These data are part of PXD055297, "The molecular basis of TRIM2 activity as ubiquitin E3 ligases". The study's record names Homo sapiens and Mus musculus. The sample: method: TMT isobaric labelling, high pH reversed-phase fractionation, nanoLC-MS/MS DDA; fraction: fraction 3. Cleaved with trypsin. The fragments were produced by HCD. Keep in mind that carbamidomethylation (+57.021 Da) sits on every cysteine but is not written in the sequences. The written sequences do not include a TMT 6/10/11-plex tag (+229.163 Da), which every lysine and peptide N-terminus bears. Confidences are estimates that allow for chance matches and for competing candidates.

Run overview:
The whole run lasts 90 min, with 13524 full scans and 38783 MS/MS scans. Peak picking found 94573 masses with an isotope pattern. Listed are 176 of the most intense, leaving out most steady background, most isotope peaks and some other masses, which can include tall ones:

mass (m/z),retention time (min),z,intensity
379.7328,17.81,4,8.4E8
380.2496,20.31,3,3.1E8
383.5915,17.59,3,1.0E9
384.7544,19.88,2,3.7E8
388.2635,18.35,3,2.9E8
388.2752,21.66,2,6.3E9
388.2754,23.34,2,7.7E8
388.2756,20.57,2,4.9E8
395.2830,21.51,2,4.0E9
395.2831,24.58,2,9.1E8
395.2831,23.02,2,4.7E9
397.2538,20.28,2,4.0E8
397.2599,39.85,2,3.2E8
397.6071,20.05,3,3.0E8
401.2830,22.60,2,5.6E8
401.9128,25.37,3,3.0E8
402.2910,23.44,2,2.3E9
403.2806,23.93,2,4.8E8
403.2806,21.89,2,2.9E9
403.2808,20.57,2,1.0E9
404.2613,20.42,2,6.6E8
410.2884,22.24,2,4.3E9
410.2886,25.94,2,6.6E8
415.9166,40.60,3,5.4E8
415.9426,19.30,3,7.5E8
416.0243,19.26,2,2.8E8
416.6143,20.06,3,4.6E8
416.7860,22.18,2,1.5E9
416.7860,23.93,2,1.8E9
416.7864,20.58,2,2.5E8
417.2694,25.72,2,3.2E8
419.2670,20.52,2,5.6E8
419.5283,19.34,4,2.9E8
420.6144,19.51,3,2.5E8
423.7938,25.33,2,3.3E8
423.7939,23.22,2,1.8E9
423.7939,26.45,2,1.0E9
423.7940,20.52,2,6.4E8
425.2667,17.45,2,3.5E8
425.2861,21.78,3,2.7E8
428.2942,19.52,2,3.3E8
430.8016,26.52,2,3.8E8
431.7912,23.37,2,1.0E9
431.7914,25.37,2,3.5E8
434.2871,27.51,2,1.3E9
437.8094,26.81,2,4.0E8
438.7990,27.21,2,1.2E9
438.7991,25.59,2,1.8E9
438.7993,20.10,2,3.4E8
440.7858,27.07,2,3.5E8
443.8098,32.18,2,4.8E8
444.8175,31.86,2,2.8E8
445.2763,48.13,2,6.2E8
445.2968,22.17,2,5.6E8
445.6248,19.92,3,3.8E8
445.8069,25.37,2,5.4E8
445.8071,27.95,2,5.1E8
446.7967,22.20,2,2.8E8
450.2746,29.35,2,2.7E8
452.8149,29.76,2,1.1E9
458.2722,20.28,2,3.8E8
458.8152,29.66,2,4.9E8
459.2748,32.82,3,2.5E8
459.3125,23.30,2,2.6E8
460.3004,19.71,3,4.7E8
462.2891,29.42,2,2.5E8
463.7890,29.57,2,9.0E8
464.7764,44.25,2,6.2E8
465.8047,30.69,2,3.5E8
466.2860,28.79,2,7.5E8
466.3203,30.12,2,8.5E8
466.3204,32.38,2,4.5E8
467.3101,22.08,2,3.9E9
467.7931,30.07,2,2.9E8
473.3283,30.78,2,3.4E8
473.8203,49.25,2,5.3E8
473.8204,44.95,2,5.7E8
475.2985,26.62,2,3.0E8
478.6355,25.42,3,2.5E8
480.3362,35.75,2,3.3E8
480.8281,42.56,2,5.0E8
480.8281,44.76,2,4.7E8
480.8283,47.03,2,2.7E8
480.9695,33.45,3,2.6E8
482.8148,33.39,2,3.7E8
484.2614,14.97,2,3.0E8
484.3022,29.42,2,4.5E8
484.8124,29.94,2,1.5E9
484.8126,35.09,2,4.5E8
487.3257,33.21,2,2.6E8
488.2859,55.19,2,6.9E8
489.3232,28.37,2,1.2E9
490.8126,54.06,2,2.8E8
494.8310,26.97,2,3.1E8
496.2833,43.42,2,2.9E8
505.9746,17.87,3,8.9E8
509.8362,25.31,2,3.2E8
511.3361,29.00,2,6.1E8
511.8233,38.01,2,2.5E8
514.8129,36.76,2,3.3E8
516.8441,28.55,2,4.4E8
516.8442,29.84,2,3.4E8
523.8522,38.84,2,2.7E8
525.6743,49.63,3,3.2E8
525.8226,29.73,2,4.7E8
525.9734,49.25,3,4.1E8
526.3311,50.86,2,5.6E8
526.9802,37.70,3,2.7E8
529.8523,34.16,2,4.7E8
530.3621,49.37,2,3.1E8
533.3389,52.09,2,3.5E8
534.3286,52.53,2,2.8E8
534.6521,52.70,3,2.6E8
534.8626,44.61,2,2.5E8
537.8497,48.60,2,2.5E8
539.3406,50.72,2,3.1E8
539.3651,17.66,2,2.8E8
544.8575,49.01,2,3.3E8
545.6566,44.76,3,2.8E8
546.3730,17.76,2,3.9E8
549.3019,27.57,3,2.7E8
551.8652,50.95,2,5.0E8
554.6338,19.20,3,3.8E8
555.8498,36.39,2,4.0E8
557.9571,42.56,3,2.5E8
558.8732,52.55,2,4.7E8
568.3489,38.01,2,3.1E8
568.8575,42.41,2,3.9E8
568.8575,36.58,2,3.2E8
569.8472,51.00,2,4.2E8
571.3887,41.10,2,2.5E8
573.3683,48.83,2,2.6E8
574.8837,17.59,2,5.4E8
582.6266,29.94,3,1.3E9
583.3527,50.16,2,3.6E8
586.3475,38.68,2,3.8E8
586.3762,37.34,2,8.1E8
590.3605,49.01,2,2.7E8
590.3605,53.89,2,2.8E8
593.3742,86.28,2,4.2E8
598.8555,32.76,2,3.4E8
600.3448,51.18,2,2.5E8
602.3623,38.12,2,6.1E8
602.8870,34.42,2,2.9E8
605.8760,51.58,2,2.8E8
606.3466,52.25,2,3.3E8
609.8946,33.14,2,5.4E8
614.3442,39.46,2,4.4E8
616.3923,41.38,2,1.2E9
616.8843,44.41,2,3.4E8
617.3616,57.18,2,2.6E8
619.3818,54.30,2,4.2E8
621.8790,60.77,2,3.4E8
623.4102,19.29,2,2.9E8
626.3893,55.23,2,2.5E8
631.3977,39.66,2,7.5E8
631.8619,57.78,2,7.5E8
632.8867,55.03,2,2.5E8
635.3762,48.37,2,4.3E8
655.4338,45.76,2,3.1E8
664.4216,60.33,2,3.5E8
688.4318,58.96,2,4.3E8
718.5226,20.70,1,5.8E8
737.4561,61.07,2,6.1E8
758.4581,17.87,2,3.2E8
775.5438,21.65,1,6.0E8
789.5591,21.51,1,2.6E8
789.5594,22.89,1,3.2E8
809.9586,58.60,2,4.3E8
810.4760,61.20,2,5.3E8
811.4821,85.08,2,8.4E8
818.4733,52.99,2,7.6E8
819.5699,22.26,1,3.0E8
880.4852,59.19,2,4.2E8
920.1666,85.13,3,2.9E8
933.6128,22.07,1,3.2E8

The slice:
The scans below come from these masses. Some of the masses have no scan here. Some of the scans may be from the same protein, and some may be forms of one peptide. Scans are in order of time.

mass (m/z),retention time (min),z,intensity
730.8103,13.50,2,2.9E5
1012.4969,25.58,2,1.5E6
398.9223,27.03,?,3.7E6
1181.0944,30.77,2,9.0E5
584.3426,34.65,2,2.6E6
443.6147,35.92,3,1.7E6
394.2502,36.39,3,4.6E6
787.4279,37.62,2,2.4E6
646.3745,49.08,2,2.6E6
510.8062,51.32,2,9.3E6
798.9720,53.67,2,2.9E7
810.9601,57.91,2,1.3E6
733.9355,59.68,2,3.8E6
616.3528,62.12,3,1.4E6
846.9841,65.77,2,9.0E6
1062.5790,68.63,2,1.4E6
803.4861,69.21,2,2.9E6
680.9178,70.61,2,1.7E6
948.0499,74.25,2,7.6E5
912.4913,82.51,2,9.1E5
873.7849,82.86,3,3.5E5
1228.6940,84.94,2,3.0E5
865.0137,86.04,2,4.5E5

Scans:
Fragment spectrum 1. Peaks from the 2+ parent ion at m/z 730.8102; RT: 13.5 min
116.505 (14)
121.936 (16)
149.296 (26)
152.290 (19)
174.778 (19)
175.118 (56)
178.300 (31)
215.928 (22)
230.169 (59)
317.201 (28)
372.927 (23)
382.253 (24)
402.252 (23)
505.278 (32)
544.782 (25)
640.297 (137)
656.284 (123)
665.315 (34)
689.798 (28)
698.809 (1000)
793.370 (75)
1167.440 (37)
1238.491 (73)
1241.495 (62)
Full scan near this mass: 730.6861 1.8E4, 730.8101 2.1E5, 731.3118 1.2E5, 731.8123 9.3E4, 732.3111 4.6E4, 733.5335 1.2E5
Fragment annotation: 175.12 (y1), 230.17 (cleaved tag), 317.20 (b1), 505.28 (b3), 665.32 (b4), 698.81 (p-CH4SO²⁺), 793.37 (b5)
Proposed peptide: SSTCQM(ox)CGER
Confidence: fairly confident, 90%
Also possible: none
From: Tetraspanin-31 (Tspan31, Q9CQ88)

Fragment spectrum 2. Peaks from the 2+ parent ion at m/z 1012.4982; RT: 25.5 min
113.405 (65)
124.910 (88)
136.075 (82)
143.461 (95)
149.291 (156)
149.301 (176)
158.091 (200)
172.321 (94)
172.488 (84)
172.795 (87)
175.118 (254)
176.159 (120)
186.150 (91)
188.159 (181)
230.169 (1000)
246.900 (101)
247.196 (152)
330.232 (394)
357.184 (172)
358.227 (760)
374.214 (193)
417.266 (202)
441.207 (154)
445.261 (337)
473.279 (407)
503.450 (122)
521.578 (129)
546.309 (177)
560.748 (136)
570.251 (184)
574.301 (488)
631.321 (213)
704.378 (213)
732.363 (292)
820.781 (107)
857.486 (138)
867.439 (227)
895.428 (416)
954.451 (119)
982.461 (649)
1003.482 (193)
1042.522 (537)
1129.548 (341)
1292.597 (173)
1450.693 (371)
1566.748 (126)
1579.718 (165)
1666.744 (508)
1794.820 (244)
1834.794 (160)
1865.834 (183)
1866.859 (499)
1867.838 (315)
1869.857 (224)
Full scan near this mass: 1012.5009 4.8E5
Fragment annotation: 136.08 (immonium Y), 158.09 (y1-NH3), 175.12 (y1), 230.17 (cleaved tag), 330.23 (a1), 357.18 (y4-NH3), 358.23 (b1), 374.21 (y4), 417.27 (a2), 441.21 (int. PSQQ), 445.26 (b2), 473.28 (y5), 546.31 (a3), 570.25 (int. PSQQE), 574.30 (b3), 631.32 (b4), 732.36 (b5), 867.44 (a6), 895.43 (b6), 982.46 (b7), 1003.48 (p-H2O²⁺), 1042.52 (y10), 1129.55 (y11), 1292.60 (y12), 1450.69 (y14), 1579.72 (y15), 1666.74 (y16)
Proposed peptide: QSEGTYSPSQQEVAGAR
Confidence: confident, 99%
Also possible: none
From: Protein crumbs homolog 2 (Crb2, Q80YA8)

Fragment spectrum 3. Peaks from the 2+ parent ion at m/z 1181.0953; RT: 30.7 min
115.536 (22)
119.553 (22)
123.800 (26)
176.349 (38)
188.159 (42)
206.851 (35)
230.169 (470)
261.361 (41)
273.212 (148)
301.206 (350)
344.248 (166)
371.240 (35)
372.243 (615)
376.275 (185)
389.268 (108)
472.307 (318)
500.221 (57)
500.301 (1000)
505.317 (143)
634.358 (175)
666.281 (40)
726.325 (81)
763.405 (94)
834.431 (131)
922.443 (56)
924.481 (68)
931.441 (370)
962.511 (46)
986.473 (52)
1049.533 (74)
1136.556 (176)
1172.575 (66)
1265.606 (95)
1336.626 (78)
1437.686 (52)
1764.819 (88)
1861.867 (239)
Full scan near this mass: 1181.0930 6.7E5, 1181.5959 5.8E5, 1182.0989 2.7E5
Fragment annotation: 230.17 (cleaved tag), 273.21 (a1), 301.21 (b1), 344.25 (a2), 372.24 (b2), 376.28 (y1), 472.31 (a3), 500.30 (b3), 505.32 (y2), 634.36 (y3), 763.41 (y4), 834.43 (y5), 922.44 (y15-H2O²⁺), 924.48 (b7), 931.44 (y15²⁺), 962.51 (y6), 986.47 (y16-H2O²⁺), 1049.53 (y7), 1136.56 (y8), 1172.58 (p-NH3²⁺), 1265.61 (y9), 1336.63 (y10), 1437.69 (y11), 1764.82 (y14), 1861.87 (y15)
Proposed peptide: AAQPPTETAESSQAEEEK
Confidence: confident, 99%
Also possible: none
From: Neuromodulin (Gap43, P06837)

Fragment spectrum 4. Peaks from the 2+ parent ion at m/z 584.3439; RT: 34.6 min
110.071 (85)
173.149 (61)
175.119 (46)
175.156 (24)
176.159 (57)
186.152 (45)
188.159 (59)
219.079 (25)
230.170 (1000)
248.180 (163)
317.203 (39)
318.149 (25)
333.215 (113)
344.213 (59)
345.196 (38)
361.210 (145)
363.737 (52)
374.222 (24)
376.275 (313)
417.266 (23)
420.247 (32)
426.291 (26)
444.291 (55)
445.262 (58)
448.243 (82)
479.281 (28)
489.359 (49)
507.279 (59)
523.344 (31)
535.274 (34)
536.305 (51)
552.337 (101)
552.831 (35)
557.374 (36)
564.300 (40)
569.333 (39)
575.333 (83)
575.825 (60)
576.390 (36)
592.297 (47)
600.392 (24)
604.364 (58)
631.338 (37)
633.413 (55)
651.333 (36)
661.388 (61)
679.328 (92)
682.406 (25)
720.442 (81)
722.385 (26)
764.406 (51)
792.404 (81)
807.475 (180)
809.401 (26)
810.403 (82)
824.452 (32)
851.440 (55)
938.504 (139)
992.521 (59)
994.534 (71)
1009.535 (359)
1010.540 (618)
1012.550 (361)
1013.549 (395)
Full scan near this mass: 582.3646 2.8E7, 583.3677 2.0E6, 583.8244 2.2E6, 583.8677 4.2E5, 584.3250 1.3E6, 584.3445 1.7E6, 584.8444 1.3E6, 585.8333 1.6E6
Fragment annotation: 230.17 (cleaved tag), 333.22 (a1), 361.21 (b1), 376.28 (y1), 420.25 (a2), 448.24 (b2), 489.36 (y2), 507.28 (a3), 535.27 (b3), 564.30 (a4), 575.33 (p-H2O²⁺), 575.83 (p-NH3²⁺), 576.39 (y3), 592.30 (b4), 633.41 (y4), 651.33 (a5), 679.33 (b5), 720.44 (y5), 792.40 (b6), 807.48 (y6)
Proposed peptide: MSSGSLK
Confidence: confident, 99%
Also possible: none
From: Nuclear receptor-binding protein (Nrbp1, Q99J45)

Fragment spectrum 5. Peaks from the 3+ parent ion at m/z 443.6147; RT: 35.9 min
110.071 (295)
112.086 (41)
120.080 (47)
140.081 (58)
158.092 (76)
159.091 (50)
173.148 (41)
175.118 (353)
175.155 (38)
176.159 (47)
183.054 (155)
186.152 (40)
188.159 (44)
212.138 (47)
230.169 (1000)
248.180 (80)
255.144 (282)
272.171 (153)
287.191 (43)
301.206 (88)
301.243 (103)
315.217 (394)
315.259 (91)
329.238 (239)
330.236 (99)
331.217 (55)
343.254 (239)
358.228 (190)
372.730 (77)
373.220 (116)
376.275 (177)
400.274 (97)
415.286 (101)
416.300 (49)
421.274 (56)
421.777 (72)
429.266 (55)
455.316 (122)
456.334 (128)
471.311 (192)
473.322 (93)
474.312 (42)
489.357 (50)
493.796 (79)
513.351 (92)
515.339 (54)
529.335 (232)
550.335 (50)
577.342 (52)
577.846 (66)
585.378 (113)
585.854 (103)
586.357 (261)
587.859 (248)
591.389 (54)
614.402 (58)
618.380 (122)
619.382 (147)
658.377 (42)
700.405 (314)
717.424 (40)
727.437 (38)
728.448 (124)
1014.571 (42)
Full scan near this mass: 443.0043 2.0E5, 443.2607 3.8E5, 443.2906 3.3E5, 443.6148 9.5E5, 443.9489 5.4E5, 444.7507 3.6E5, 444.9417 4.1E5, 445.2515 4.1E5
Fragment annotation: 112.09 (immonium R-NH3), 158.09 (y1-NH3), 175.12 (y1), 230.17 (cleaved tag), 255.14 (y2-NH3), 272.17 (y2), 315.22 (y3²⁺), 315.26 (a1), 343.25 (b1), 372.73 (y4²⁺), 456.33 (b2), 493.80 (y6²⁺), 529.34 (b5²⁺), 585.38 (b3), 700.41 (b4)
Proposed peptide: LIEDKPR
Confidence: confident, 99%
Also possible: none
From: Serine/arginine-rich splicing factor 6 (Srsf6, Q3TWW8)

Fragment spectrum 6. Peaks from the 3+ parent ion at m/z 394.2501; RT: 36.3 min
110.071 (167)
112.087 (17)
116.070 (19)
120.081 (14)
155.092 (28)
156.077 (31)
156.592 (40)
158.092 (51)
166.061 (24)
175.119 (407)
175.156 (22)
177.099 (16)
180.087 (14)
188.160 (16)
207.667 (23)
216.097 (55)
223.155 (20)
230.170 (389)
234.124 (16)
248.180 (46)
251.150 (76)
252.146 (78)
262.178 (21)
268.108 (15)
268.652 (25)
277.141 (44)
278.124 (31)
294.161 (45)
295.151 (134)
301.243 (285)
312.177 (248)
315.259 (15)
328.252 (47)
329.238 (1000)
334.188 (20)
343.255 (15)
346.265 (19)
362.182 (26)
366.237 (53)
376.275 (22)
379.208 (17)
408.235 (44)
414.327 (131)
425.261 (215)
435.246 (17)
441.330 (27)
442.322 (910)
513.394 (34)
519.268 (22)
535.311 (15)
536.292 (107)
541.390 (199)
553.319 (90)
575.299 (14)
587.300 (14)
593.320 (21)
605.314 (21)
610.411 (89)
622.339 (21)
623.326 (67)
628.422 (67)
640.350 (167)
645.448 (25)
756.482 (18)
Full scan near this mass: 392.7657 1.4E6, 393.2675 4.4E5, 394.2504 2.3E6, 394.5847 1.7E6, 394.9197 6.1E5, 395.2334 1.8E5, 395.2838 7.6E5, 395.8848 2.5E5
Fragment annotation: 110.07 (immonium H), 112.09 (immonium R-NH3), 158.09 (y1-NH3), 175.12 (y1), 216.10 (int. SGA), 223.16 (int. HL-CO), 230.17 (cleaved tag), 251.15 (int. HL), 268.65 (y5-NH3²⁺), 315.26 (a1), 343.26 (b1), 379.21 (int. GAHL), 408.24 (y3-NH3), 414.33 (a2), 425.26 (y3), 442.32 (b2), 513.39 (a3), 536.29 (y5-NH3), 541.39 (b3), 553.32 (y5), 610.41 (b4-H2O), 622.34 (y6-H2O), 623.33 (y6-NH3), 628.42 (b4), 640.35 (y6), 756.48 (b6)
Proposed peptide: IVVSGAHLR
Confidence: leaning, 70%
Also possible: IVVSGALHR - doubtful, 25%
From: Deoxyribonuclease-1-like 2 (Dnase1l2, Q9D1G0), if the peptide is right

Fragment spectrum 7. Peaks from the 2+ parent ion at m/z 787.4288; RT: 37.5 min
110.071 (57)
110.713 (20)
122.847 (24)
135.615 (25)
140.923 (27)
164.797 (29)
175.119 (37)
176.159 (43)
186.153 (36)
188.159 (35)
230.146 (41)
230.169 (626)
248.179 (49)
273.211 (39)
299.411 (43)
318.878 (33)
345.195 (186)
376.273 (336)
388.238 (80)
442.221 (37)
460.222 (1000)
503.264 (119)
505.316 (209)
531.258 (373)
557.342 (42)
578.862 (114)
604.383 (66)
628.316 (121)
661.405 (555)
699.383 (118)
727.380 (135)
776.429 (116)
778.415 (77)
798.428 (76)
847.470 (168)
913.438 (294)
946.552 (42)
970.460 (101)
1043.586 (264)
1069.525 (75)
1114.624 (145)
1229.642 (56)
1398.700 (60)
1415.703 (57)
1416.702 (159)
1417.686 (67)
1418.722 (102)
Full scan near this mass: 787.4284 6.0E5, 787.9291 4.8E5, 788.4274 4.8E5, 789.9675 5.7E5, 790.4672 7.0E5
Fragment annotation: 230.17 (cleaved tag), 345.20 (b1), 376.27 (y1), 460.22 (b2), 503.26 (a3), 505.32 (y2), 531.26 (b3), 604.38 (y3), 628.32 (b4), 661.41 (y4), 699.38 (a5), 727.38 (b5), 776.43 (y5), 778.42 (p-H2O²⁺), 847.47 (y6), 913.44 (b7), 970.46 (b8), 1043.59 (y8), 1069.53 (b9), 1114.62 (y9), 1229.64 (y10)
Proposed peptide: DDAPVADGVEK
Confidence: confident, 99%
Also possible: none
From: Neuromodulin (Gap43, P06837)

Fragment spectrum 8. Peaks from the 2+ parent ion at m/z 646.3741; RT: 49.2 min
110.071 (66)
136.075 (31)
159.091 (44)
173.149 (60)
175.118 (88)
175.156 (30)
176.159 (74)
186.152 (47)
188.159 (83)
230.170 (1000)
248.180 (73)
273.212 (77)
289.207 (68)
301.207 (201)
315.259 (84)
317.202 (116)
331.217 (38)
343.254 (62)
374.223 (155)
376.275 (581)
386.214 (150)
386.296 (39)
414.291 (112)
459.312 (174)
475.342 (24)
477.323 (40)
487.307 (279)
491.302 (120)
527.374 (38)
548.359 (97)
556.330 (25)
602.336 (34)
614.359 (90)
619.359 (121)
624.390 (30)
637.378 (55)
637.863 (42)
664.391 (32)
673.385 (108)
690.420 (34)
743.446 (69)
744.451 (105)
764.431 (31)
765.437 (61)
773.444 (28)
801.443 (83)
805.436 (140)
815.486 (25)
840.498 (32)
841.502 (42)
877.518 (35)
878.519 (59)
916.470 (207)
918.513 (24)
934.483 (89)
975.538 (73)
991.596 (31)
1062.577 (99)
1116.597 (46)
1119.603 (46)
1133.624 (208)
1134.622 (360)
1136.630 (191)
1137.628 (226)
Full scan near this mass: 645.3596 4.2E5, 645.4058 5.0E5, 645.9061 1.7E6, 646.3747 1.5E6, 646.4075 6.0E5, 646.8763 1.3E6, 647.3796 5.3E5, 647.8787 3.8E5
Fragment annotation: 159.09 (immonium W), 230.17 (cleaved tag), 289.21 (a1), 317.20 (b1), 374.22 (b2), 376.28 (y1), 459.31 (a3), 487.31 (b3), 491.30 (y2), 602.34 (y3-NH3), 619.36 (y3), 637.86 (p-NH3²⁺), 673.39 (b4), 773.44 (a5), 801.44 (b5), 805.44 (y4), 916.47 (b6), 975.54 (y6)
Proposed peptide: SGLWQDK
Confidence: confident, 99%
Also possible: none
From: Divergent protein kinase domain 1B (Dipk1b, Q99ML4)

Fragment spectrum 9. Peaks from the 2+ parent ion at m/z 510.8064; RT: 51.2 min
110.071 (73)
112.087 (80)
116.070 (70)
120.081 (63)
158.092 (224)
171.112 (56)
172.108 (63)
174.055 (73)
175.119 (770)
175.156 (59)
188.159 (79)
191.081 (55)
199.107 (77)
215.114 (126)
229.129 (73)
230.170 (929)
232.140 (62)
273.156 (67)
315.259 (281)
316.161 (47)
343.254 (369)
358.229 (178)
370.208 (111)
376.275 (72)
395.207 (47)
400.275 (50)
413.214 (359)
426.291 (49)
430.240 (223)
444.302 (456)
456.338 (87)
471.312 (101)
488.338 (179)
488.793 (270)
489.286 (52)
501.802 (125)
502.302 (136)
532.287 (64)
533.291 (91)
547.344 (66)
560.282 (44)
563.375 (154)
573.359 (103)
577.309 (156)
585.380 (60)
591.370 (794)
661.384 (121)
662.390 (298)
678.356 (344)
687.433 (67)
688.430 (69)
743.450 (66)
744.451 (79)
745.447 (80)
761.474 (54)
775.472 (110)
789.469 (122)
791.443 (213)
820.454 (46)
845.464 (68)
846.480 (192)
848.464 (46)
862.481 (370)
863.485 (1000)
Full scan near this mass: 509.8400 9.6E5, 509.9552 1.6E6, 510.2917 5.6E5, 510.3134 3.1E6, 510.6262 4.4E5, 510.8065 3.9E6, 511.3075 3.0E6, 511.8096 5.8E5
Fragment annotation: 112.09 (immonium R-NH3), 120.08 (immonium F), 158.09 (y1-NH3), 171.11 (int. PT-CO), 175.12 (y1), 199.11 (int. PT), 215.11 (y2-NH3), 230.17 (cleaved tag), 232.14 (y2), 315.26 (a1), 316.16 (y3-NH3), 343.25 (b1), 413.21 (y4-NH3), 426.29 (b2-H2O), 430.24 (y4), 444.30 (b2), 501.80 (p-H2O²⁺), 502.30 (p-H2O²⁺ M+1), 560.28 (y5-NH3), 563.38 (a3), 573.36 (b3-H2O), 577.31 (y5), 591.37 (b3), 678.36 (y6), 761.47 (a5), 789.47 (b5)
Proposed peptide: LTFPTGR
Confidence: confident, 99%
Also possible: none
From: Putative phospholipase B-like 2 (Plbd2, Q3TCN2)

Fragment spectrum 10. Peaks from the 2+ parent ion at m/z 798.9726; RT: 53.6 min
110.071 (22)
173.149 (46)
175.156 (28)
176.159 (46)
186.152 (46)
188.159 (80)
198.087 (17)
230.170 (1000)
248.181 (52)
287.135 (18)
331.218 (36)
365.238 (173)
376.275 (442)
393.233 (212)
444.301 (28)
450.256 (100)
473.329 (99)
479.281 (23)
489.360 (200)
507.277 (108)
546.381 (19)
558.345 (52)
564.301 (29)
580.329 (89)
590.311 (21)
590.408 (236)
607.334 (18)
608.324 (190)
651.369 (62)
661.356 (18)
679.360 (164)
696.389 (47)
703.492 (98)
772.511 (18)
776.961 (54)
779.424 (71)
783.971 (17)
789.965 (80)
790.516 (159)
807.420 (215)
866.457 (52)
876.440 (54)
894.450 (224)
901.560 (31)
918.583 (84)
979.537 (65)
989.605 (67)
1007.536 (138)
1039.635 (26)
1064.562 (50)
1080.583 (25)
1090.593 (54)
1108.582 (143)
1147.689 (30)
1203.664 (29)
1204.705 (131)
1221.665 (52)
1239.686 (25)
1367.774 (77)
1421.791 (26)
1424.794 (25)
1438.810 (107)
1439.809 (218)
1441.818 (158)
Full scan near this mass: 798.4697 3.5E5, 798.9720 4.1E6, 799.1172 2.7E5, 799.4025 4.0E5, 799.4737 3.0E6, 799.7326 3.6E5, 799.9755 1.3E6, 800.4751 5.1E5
Fragment annotation: 230.17 (cleaved tag), 287.14 (int. AQS), 365.24 (a1), 376.28 (y1), 393.23 (b1), 450.26 (b2), 479.28 (a3), 489.36 (y2), 507.28 (b3), 580.33 (a4), 590.31 (b4-H2O), 590.41 (y3), 608.32 (b4), 651.37 (a5), 661.36 (b5-H2O), 679.36 (b5), 703.49 (y4), 772.51 (y5-H2O), 779.42 (a6), 789.97 (p-H2O²⁺), 790.52 (y5), 807.42 (b6), 866.46 (a7), 876.44 (b7-H2O), 894.45 (b7), 901.56 (y6-NH3), 918.58 (y6), 979.54 (a8), 1007.54 (b8), 1080.58 (a9), 1108.58 (b9), 1147.69 (y9), 1203.66 (b10-H2O), 1204.71 (y10), 1221.67 (b10)
Proposed peptide: YGGTAQSLTLK
Confidence: confident, 99%
Also possible: none
From: AP-2 complex subunit alpha-1 (Ap2a1, P17426)

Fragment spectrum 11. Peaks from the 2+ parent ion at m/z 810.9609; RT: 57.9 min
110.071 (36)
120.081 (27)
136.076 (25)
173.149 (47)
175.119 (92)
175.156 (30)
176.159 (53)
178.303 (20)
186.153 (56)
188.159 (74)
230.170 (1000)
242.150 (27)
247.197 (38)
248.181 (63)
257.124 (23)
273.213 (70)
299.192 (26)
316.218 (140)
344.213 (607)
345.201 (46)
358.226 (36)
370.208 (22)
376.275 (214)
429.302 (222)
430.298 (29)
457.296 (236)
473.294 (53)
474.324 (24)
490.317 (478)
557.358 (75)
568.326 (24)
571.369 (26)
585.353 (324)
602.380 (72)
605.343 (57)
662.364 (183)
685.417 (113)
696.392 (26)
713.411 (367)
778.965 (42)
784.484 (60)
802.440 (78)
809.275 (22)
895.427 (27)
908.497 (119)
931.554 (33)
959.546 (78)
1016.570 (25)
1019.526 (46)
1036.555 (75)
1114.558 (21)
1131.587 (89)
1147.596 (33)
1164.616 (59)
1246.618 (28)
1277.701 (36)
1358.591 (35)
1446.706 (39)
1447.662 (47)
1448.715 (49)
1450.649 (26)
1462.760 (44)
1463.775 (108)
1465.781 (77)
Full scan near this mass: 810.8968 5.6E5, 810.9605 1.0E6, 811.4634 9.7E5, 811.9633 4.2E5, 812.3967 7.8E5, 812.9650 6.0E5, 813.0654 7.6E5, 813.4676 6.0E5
Fragment annotation: 120.08 (immonium F), 230.17 (cleaved tag), 242.15 (int. IQ), 257.12 (int. QQ), 316.22 (a1), 344.21 (b1), 370.21 (int. IQQ), 376.28 (y1), 429.30 (a2), 457.30 (b2), 473.29 (y2-NH3), 490.32 (y2), 557.36 (a3), 568.33 (b3-NH3), 585.35 (b3), 605.34 (y3), 662.36 (y4), 685.42 (a4), 696.39 (b4-NH3), 713.41 (b4), 802.44 (p-NH3²⁺), 908.50 (y6), 931.55 (a6), 959.55 (b6), 1016.57 (b7), 1019.53 (y7-NH3), 1036.56 (y7), 1114.56 (b8-NH3), 1131.59 (b8), 1147.60 (y8-NH3), 1164.62 (y8), 1277.70 (y9)
Proposed peptide: NIQQVFGDNK
Confidence: confident, 99%
Also possible: none
From: Palmitoyltransferase ZDHHC15 (Zdhhc15, Q8BGJ0)

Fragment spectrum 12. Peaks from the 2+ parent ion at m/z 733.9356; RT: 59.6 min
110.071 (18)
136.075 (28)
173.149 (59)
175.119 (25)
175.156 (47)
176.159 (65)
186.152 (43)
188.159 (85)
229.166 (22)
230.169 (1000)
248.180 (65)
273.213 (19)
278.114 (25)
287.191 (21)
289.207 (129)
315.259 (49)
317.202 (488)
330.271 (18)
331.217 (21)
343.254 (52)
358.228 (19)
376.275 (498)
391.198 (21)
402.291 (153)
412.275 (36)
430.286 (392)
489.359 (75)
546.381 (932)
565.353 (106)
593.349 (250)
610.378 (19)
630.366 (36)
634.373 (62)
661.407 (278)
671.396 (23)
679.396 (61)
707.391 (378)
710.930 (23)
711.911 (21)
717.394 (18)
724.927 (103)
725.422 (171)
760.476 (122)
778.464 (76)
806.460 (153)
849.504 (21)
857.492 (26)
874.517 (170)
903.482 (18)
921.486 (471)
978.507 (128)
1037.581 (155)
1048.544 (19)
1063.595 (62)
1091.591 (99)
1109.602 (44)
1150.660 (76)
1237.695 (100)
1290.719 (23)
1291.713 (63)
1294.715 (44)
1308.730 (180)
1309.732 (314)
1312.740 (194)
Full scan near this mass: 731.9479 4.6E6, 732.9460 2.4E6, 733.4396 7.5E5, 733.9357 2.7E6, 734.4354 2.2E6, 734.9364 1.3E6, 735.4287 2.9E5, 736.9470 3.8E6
Fragment annotation: 136.08 (immonium Y), 230.17 (cleaved tag), 315.26 (a1), 343.25 (b1), 376.28 (y1), 402.29 (a2), 412.28 (b2-H2O), 430.29 (b2), 565.35 (a3), 593.35 (b3), 679.40 (a4), 707.39 (b4), 724.93 (p-H2O²⁺), 725.42 (p-NH3²⁺), 778.46 (a5), 806.46 (b5)
Proposed peptide: LSYNVREK
Confidence: fairly confident, 90%
Also possible: none
From: Serine/arginine-rich splicing factor 6 (Srsf6, Q3TWW8)

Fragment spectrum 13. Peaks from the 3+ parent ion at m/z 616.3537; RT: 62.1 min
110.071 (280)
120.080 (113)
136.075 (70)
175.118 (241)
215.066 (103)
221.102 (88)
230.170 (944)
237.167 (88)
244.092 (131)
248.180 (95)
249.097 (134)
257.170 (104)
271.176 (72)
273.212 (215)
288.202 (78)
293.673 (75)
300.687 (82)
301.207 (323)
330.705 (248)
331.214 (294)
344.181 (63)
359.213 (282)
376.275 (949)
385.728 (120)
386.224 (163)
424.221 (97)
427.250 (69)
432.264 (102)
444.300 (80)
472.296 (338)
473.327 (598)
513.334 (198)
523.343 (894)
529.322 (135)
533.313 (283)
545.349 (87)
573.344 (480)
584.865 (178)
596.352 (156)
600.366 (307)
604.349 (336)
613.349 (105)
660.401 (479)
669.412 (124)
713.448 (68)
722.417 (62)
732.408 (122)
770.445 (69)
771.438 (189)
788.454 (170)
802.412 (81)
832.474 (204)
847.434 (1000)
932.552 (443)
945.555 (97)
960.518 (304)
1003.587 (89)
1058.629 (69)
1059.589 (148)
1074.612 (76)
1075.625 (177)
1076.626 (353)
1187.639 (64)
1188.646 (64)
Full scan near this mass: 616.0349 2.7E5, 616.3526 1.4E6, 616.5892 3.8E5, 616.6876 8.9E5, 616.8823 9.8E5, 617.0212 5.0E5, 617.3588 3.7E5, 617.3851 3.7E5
Fragment annotation: 110.07 (immonium H), 120.08 (immonium F), 230.17 (cleaved tag), 244.09 (int. QD), 330.71 (y3²⁺), 331.21 (b1), 376.28 (y1), 386.22 (y4-NH3²⁺), 432.26 (b2), 523.34 (y2), 533.31 (b3), 604.35 (b4), 613.35 (y8-H2O²⁺), 660.40 (y3), 732.41 (b5), 770.45 (y4-H2O), 771.44 (y4-NH3), 788.45 (y4), 847.43 (b6), 960.52 (b7), 1059.59 (b8), 1187.64 (b9), 1188.65 (b9 M+1)
Proposed peptide: TTTAQDLVQHFK
Confidence: confident, 99%
Also possible: none
From: Serine/threonine-protein kinase SMG1 (Smg1, Q8BKX6)

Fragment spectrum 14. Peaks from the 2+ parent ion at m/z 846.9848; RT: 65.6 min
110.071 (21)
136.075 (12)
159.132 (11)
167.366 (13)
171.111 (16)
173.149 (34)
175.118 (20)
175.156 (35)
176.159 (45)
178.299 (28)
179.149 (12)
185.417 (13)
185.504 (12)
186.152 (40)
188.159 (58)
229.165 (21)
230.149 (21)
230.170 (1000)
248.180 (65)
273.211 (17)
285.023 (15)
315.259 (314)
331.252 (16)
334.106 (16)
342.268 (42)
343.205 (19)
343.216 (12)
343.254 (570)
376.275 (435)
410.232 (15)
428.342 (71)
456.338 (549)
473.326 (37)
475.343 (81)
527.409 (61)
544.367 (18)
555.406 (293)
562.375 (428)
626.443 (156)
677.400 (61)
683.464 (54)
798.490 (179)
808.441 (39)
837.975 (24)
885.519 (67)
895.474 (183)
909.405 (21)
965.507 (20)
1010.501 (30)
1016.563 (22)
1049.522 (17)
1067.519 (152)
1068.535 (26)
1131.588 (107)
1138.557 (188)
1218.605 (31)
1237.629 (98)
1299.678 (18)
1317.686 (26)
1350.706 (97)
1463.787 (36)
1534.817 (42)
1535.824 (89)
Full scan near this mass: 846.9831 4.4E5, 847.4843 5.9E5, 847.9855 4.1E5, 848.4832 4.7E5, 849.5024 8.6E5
Fragment annotation: 171.11 (int. VA), 230.17 (cleaved tag), 315.26 (a1), 334.11 (int. DSM), 343.25 (b1), 376.28 (y1), 428.34 (a2), 456.34 (b2), 475.34 (y2), 527.41 (a3), 544.37 (y3-H2O), 555.41 (b3), 562.38 (y3), 626.44 (b4), 677.40 (y4), 683.46 (b5), 798.49 (b6), 808.44 (y5), 837.98 (p-H2O²⁺), 885.52 (b7), 895.47 (y6), 1010.50 (y7), 1016.56 (b8), 1067.52 (y8), 1131.59 (b9), 1138.56 (y9), 1237.63 (y10), 1299.68 (b11-H2O), 1317.69 (b11), 1350.71 (y11)
Proposed peptide: ILVAGDSMDSVK
Confidence: confident, 99%
Also possible: none
From: AP-2 complex subunit alpha-1 (Ap2a1, P17426)

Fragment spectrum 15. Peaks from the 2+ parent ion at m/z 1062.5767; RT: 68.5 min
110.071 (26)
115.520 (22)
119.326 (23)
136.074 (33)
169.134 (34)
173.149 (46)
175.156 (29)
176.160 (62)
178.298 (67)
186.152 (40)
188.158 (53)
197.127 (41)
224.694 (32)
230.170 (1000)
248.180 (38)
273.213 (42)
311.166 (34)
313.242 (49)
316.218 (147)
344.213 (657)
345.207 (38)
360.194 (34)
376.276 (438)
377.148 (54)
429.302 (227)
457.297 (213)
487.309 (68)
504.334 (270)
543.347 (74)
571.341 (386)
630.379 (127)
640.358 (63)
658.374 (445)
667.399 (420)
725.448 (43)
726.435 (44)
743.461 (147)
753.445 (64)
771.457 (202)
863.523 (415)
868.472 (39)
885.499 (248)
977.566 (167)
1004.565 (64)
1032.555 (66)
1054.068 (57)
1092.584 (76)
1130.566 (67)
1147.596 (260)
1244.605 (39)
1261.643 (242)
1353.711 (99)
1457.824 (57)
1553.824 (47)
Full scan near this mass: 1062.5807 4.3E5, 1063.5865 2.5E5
Fragment annotation: 136.07 (immonium Y), 169.13 (int. PV-CO), 197.13 (int. PV), 230.17 (cleaved tag), 316.22 (a1), 344.21 (b1), 360.19 (int. PVY), 376.28 (y1), 377.15 (int. NFD), 429.30 (a2), 457.30 (b2), 487.31 (y2-NH3), 504.33 (y2), 543.35 (a3), 571.34 (b3), 630.38 (a4), 640.36 (b4-H2O), 658.37 (b4), 667.40 (y3), 743.46 (a5), 753.45 (b5-H2O), 771.46 (b5), 863.52 (y5), 868.47 (b6-NH3), 885.50 (b6), 977.57 (y6), 1054.07 (p-NH3²⁺), 1092.58 (y7), 1130.57 (b8-NH3), 1147.60 (b8), 1244.61 (b9-NH3), 1261.64 (b9), 1353.71 (y9), 1553.82 (y11)
Proposed peptide: NINSINFDNPVYQK
Confidence: confident, 99%
Also possible: none
From: Low-density lipoprotein receptor (Ldlr, P35951)

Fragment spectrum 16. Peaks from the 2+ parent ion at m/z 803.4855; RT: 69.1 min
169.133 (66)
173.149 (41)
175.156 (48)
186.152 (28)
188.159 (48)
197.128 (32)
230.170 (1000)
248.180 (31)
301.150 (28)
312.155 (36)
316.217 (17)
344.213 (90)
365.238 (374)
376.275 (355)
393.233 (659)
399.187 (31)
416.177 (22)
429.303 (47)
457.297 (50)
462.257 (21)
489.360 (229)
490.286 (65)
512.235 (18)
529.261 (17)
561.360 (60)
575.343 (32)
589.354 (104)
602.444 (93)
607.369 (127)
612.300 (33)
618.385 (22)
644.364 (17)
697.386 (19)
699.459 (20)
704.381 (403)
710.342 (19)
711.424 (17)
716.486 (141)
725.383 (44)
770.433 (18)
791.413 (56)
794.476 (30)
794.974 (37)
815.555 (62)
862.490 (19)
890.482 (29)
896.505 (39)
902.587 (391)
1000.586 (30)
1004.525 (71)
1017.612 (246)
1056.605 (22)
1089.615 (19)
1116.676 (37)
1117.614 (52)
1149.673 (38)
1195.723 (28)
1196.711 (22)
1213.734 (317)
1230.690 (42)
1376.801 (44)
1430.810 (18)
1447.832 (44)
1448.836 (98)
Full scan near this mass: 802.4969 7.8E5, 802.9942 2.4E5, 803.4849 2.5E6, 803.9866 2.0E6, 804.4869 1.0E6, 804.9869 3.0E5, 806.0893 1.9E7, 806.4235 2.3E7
Fragment annotation: 230.17 (cleaved tag), 316.22 (a1), 344.21 (b1), 376.28 (y1), 429.30 (a2), 457.30 (b2), 575.34 (y8²⁺), 711.42 (y4), 794.48 (p-H2O²⁺), 794.97 (p-NH3²⁺), 1149.67 (y8), 1230.69 (b9)
Proposed peptide: NIPVLETAYK
Confidence: tentative, 50%
Also possible: another sequence or form - tentative, 50%
From: Serine/threonine-protein kinase SMG1 (Smg1, Q8BKX6), if the peptide is right

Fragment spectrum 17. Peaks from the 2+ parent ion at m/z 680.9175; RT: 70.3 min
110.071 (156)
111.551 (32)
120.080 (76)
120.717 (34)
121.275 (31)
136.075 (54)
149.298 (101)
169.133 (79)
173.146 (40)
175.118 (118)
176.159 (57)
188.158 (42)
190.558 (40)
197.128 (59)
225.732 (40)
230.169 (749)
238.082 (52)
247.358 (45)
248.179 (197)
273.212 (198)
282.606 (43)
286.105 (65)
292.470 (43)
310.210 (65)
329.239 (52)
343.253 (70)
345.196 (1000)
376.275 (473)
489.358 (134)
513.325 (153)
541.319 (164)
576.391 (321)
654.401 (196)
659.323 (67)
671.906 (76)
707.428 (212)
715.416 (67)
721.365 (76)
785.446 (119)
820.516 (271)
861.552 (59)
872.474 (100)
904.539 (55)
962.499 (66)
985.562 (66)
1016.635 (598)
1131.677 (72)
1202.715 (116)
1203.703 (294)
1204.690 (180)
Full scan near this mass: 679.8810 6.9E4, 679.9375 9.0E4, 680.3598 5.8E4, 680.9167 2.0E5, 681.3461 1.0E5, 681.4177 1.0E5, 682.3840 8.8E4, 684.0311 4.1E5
Fragment annotation: 169.13 (int. PV-CO), 197.13 (int. PV), 230.17 (cleaved tag), 310.21 (int. PVL), 345.20 (b1), 376.28 (y1), 489.36 (y2), 513.33 (a3), 541.32 (b3), 576.39 (y3), 654.40 (b4), 671.91 (p-H2O²⁺), 707.43 (y4), 785.45 (b5), 820.52 (y5), 872.47 (b6), 985.56 (b7), 1016.64 (y7)
Proposed peptide: DPVLMSLK
Confidence: confident, 99%
Also possible: none
From: Coronin-2B (Coro2b, Q8BH44)

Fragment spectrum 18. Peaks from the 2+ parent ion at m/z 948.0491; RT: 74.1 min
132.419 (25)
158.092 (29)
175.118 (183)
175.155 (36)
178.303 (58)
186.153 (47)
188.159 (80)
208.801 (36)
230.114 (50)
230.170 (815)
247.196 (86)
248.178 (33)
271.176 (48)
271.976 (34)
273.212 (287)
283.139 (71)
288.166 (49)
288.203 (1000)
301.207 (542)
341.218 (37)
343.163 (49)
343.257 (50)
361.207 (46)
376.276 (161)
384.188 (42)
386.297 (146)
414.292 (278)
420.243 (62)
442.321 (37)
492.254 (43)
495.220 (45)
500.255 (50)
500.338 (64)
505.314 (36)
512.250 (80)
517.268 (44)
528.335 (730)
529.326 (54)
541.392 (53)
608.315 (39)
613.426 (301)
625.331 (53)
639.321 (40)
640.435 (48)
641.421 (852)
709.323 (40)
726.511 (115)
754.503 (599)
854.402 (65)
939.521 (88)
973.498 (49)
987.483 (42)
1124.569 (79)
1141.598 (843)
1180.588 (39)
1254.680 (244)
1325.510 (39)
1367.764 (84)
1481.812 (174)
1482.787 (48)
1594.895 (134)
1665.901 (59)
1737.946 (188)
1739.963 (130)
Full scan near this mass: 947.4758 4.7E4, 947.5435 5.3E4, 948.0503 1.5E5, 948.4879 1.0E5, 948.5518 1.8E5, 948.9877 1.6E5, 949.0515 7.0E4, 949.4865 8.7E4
Fragment annotation: 158.09 (y1-NH3), 175.12 (y1), 230.11 (int. TQ), 230.17 (cleaved tag), 271.18 (y2-NH3), 273.21 (a1), 283.14 (int. PAN), 288.20 (y2), 301.21 (b1), 341.22 (int. LNL), 343.16 (int. IND), 384.19 (int. PANT), 386.30 (a2), 414.29 (b2), 500.34 (a3), 512.25 (int. PANTQ), 517.27 (y4), 528.34 (b3), 613.43 (a4), 625.33 (int. PANTQI), 641.42 (b4), 726.51 (a5), 754.50 (b5), 973.50 (y8), 1124.57 (y10-NH3), 1141.60 (y10), 1254.68 (y11), 1367.76 (y12), 1481.81 (y13), 1594.90 (y14)
Proposed peptide: ALNLLPANTQINDIR
Confidence: tentative, 50%
Also possible: AINLLPANTQINDIR - tentative, 50%
From: Vam6/Vps39-like protein (Vps39, Q8R5L3)

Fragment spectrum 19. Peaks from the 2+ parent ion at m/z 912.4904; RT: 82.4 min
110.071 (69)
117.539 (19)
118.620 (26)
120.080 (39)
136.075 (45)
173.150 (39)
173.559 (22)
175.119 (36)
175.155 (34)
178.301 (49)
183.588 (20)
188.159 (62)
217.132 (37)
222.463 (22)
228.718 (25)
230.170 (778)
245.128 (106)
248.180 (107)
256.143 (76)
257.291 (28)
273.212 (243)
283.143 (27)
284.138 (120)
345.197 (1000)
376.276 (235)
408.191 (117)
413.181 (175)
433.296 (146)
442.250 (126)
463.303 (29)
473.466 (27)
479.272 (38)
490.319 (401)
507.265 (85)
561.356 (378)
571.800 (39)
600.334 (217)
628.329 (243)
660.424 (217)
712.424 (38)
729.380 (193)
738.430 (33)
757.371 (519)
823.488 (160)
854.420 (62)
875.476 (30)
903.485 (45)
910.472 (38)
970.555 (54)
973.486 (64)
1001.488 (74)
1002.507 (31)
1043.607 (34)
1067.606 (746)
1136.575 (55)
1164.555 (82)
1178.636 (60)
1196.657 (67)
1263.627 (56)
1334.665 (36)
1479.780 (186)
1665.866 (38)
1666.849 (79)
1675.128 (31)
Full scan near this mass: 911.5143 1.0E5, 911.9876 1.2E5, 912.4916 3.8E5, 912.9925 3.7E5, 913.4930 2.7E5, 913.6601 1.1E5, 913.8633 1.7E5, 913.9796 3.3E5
Fragment annotation: 120.08 (immonium F), 136.08 (immonium Y), 217.13 (int. PF-CO), 230.17 (cleaved tag), 245.13 (int. PF), 256.14 (int. PW-CO), 284.14 (int. PW), 345.20 (b1), 376.28 (y1), 408.19 (int. PFY), 413.18 (int. PWE), 433.30 (y2), 442.25 (b2), 490.32 (y3), 561.36 (y4), 600.33 (a3), 628.33 (b3), 660.42 (y5), 729.38 (a4), 757.37 (b4), 823.49 (y6), 854.42 (b5), 903.49 (p-H2O²⁺), 970.56 (y7), 1001.49 (b6), 1067.61 (y8), 1164.56 (b7), 1178.64 (y9-H2O), 1196.66 (y9), 1263.63 (b8), 1334.67 (b9), 1479.78 (y11)
Proposed peptide: DPWEPFYVAGGK
Confidence: confident, 99%
Also possible: none
From: Beta-1,4-glucuronyltransferase 1 (B4gat1, Q8BWP8)

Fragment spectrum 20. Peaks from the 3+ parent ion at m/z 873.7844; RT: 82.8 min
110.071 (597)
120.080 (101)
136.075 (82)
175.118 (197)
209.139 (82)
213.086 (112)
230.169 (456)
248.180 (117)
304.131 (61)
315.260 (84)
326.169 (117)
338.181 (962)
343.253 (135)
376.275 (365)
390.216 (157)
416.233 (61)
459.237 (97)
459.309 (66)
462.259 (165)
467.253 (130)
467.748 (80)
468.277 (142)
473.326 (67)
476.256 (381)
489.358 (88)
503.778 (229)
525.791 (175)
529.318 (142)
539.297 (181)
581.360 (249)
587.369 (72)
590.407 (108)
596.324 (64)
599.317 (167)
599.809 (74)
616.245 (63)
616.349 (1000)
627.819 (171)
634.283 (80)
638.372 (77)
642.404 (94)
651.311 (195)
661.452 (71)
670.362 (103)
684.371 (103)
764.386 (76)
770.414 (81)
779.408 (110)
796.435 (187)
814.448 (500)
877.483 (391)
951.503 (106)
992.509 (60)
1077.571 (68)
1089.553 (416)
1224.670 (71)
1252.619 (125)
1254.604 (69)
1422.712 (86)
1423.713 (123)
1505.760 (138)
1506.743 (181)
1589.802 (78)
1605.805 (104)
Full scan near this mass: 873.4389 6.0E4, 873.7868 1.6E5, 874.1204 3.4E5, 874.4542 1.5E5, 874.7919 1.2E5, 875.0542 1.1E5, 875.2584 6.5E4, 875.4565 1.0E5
Fragment annotation: 110.07 (immonium H), 136.08 (immonium Y), 175.12 (y1), 213.09 (int. DP), 230.17 (cleaved tag), 304.13 (int. VM(ox)G), 315.26 (a1), 326.17 (int. PDL), 338.18 (y2), 343.25 (b1), 467.25 (b7-H2O²⁺), 473.33 (a3), 476.26 (b7²⁺), 525.79 (b8²⁺), 599.32 (b9²⁺), 616.35 (b4), 627.82 (b10²⁺), 634.28 (y5-NH3), 651.31 (y5), 684.37 (b11²⁺), 764.39 (y6), 796.44 (b6-H2O), 814.45 (b6), 877.48 (y7), 951.50 (b7), 992.51 (y8), 1089.55 (y9), 1252.62 (y10), 1422.71 (y12), 1423.71 (y12 M+1), 1505.76 (y13-CH4SO)
Proposed peptide: LGTDPTHVM(ox)GLYPDLLPTDYR
Confidence: confident, 99%
Also possible: none
From: Vam6/Vps39-like protein (Vps39, Q8R5L3)

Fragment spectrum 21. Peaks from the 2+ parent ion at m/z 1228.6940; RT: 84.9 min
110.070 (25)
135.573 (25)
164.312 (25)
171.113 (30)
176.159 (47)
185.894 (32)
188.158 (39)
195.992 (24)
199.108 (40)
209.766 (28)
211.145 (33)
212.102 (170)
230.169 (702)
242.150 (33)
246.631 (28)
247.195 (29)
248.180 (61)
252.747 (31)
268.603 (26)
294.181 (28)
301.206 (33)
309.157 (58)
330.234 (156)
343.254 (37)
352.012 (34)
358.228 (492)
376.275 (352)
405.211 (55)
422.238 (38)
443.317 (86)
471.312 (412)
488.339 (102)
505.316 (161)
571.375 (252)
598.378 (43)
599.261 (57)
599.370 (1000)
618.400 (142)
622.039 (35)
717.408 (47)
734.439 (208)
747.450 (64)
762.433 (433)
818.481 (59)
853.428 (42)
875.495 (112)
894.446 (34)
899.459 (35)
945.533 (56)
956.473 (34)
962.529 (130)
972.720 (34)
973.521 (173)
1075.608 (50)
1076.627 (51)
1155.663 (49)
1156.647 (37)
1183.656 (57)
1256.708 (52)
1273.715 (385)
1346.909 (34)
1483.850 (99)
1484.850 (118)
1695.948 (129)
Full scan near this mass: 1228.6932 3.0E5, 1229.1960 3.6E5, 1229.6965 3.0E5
Fragment annotation: 171.11 (int. PT-CO), 199.11 (int. PT), 211.15 (int. PL), 212.10 (int. PN), 230.17 (cleaved tag), 242.15 (int. LQ), 309.16 (int. PNP), 330.23 (a1), 358.23 (b1), 376.28 (y1), 405.21 (int. LQY), 422.24 (int. PNPL), 443.32 (a2), 471.31 (b2), 505.32 (y2), 571.38 (a3), 599.37 (b3), 618.40 (y3), 734.44 (a4), 747.45 (y4), 762.43 (b4), 818.48 (y5), 875.50 (y6), 945.53 (a6), 962.53 (y7), 973.52 (b6), 1075.61 (y8), 1155.66 (a8), 1183.66 (b8), 1273.72 (y10), 1483.85 (y12), 1484.85 (y12 M+1)
Proposed peptide: QLQYPNPLPTLSGAELEK
Confidence: confident, 99%
Also possible: none
From: Vam6/Vps39-like protein (Vps39, Q8R5L3)

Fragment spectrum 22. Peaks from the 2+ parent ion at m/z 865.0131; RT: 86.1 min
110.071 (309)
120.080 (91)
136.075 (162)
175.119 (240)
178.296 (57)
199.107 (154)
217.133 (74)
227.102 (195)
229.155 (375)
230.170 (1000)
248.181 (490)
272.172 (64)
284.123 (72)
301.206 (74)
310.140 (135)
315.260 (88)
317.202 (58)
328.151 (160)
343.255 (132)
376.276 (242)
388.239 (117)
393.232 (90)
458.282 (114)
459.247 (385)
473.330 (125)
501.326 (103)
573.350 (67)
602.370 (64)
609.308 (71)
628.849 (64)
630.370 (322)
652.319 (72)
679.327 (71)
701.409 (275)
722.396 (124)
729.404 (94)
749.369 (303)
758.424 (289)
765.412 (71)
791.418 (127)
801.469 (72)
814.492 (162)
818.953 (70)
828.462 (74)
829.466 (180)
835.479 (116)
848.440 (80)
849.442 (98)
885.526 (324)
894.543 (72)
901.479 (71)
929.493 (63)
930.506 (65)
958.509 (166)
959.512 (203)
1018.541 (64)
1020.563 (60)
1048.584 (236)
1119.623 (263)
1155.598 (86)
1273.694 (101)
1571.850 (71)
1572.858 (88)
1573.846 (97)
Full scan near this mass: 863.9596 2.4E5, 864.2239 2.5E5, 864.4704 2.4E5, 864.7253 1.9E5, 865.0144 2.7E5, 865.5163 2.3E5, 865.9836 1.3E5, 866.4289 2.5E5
Fragment annotation: 136.08 (immonium Y), 230.17 (cleaved tag), 376.28 (y1), 393.23 (b1), 609.31 (b3), 722.40 (b4), 835.48 (b5), 894.54 (y5)
Proposed peptide: YSELIILYEK
Confidence: fairly confident, 90%
Also possible: none
From: Vam6/Vps39-like protein (Vps39, Q8R5L3)

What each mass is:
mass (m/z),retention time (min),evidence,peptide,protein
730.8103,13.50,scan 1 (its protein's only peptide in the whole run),SSTCQM(ox)CGER,Tspan31 (rests on one peptide)
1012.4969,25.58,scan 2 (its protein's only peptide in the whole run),QSEGTYSPSQQEVAGAR,Crb2 (rests on one peptide)
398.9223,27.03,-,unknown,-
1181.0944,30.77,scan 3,AAQPPTETAESSQAEEEK,Gap43
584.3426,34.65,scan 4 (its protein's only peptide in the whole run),MSSGSLK,Nrbp1 (rests on one peptide)
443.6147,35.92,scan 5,LIEDKPR,Srsf6
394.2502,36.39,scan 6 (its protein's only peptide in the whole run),IVVSGAHLR (uncertain),"Dnase1l2, if the peptide is right (rests on one peptide)"
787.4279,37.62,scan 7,DDAPVADGVEK,Gap43
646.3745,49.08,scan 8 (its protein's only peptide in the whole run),SGLWQDK,Dipk1b (rests on one peptide)
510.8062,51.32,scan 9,LTFPTGR,Plbd2
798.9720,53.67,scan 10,YGGTAQSLTLK,Ap2a1
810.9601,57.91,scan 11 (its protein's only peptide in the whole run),NIQQVFGDNK,Zdhhc15 (rests on one peptide)
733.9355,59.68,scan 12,LSYNVREK,Srsf6
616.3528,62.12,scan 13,TTTAQDLVQHFK,Smg1
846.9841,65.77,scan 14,ILVAGDSMDSVK,Ap2a1
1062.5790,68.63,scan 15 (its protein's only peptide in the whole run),NINSINFDNPVYQK,Ldlr (rests on one peptide)
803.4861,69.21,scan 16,NIPVLETAYK (uncertain),"Smg1, if the peptide is right"
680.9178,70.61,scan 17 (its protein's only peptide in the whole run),DPVLMSLK,Coro2b (rests on one peptide)
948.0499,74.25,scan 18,ALNLLPANTQINDIR (I or L uncertain),Vps39
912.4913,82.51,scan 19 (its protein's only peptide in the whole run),DPWEPFYVAGGK,B4gat1 (rests on one peptide)
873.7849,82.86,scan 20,LGTDPTHVM(ox)GLYPDLLPTDYR,Vps39
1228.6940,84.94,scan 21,QLQYPNPLPTLSGAELEK,Vps39
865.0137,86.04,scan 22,YSELIILYEK,Vps39

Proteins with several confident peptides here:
- Scans 3 and 7: 2 peptides of Neuromodulin (Gap43, P06837). These scans cover residues 70-80 and 182-199 of its 227 residues.
- Scans 5 and 12: 2 peptides of Serine/arginine-rich splicing factor 6 (Srsf6, Q3TWW8). These scans cover residues 9-16 and 178-184 of its 339 residues.
- Scans 10 and 14: 2 peptides of AP-2 complex subunit alpha-1 (Ap2a1, P17426). These scans cover residues 154-165 and 846-856 of its 977 residues.
- Scans 18, 20, 21 and 22: 4 peptides of Vam6/Vps39-like protein (Vps39, Q8R5L3). These scans cover residues 372-392, 394-411, 502-511 and 787-801 of its 886 residues.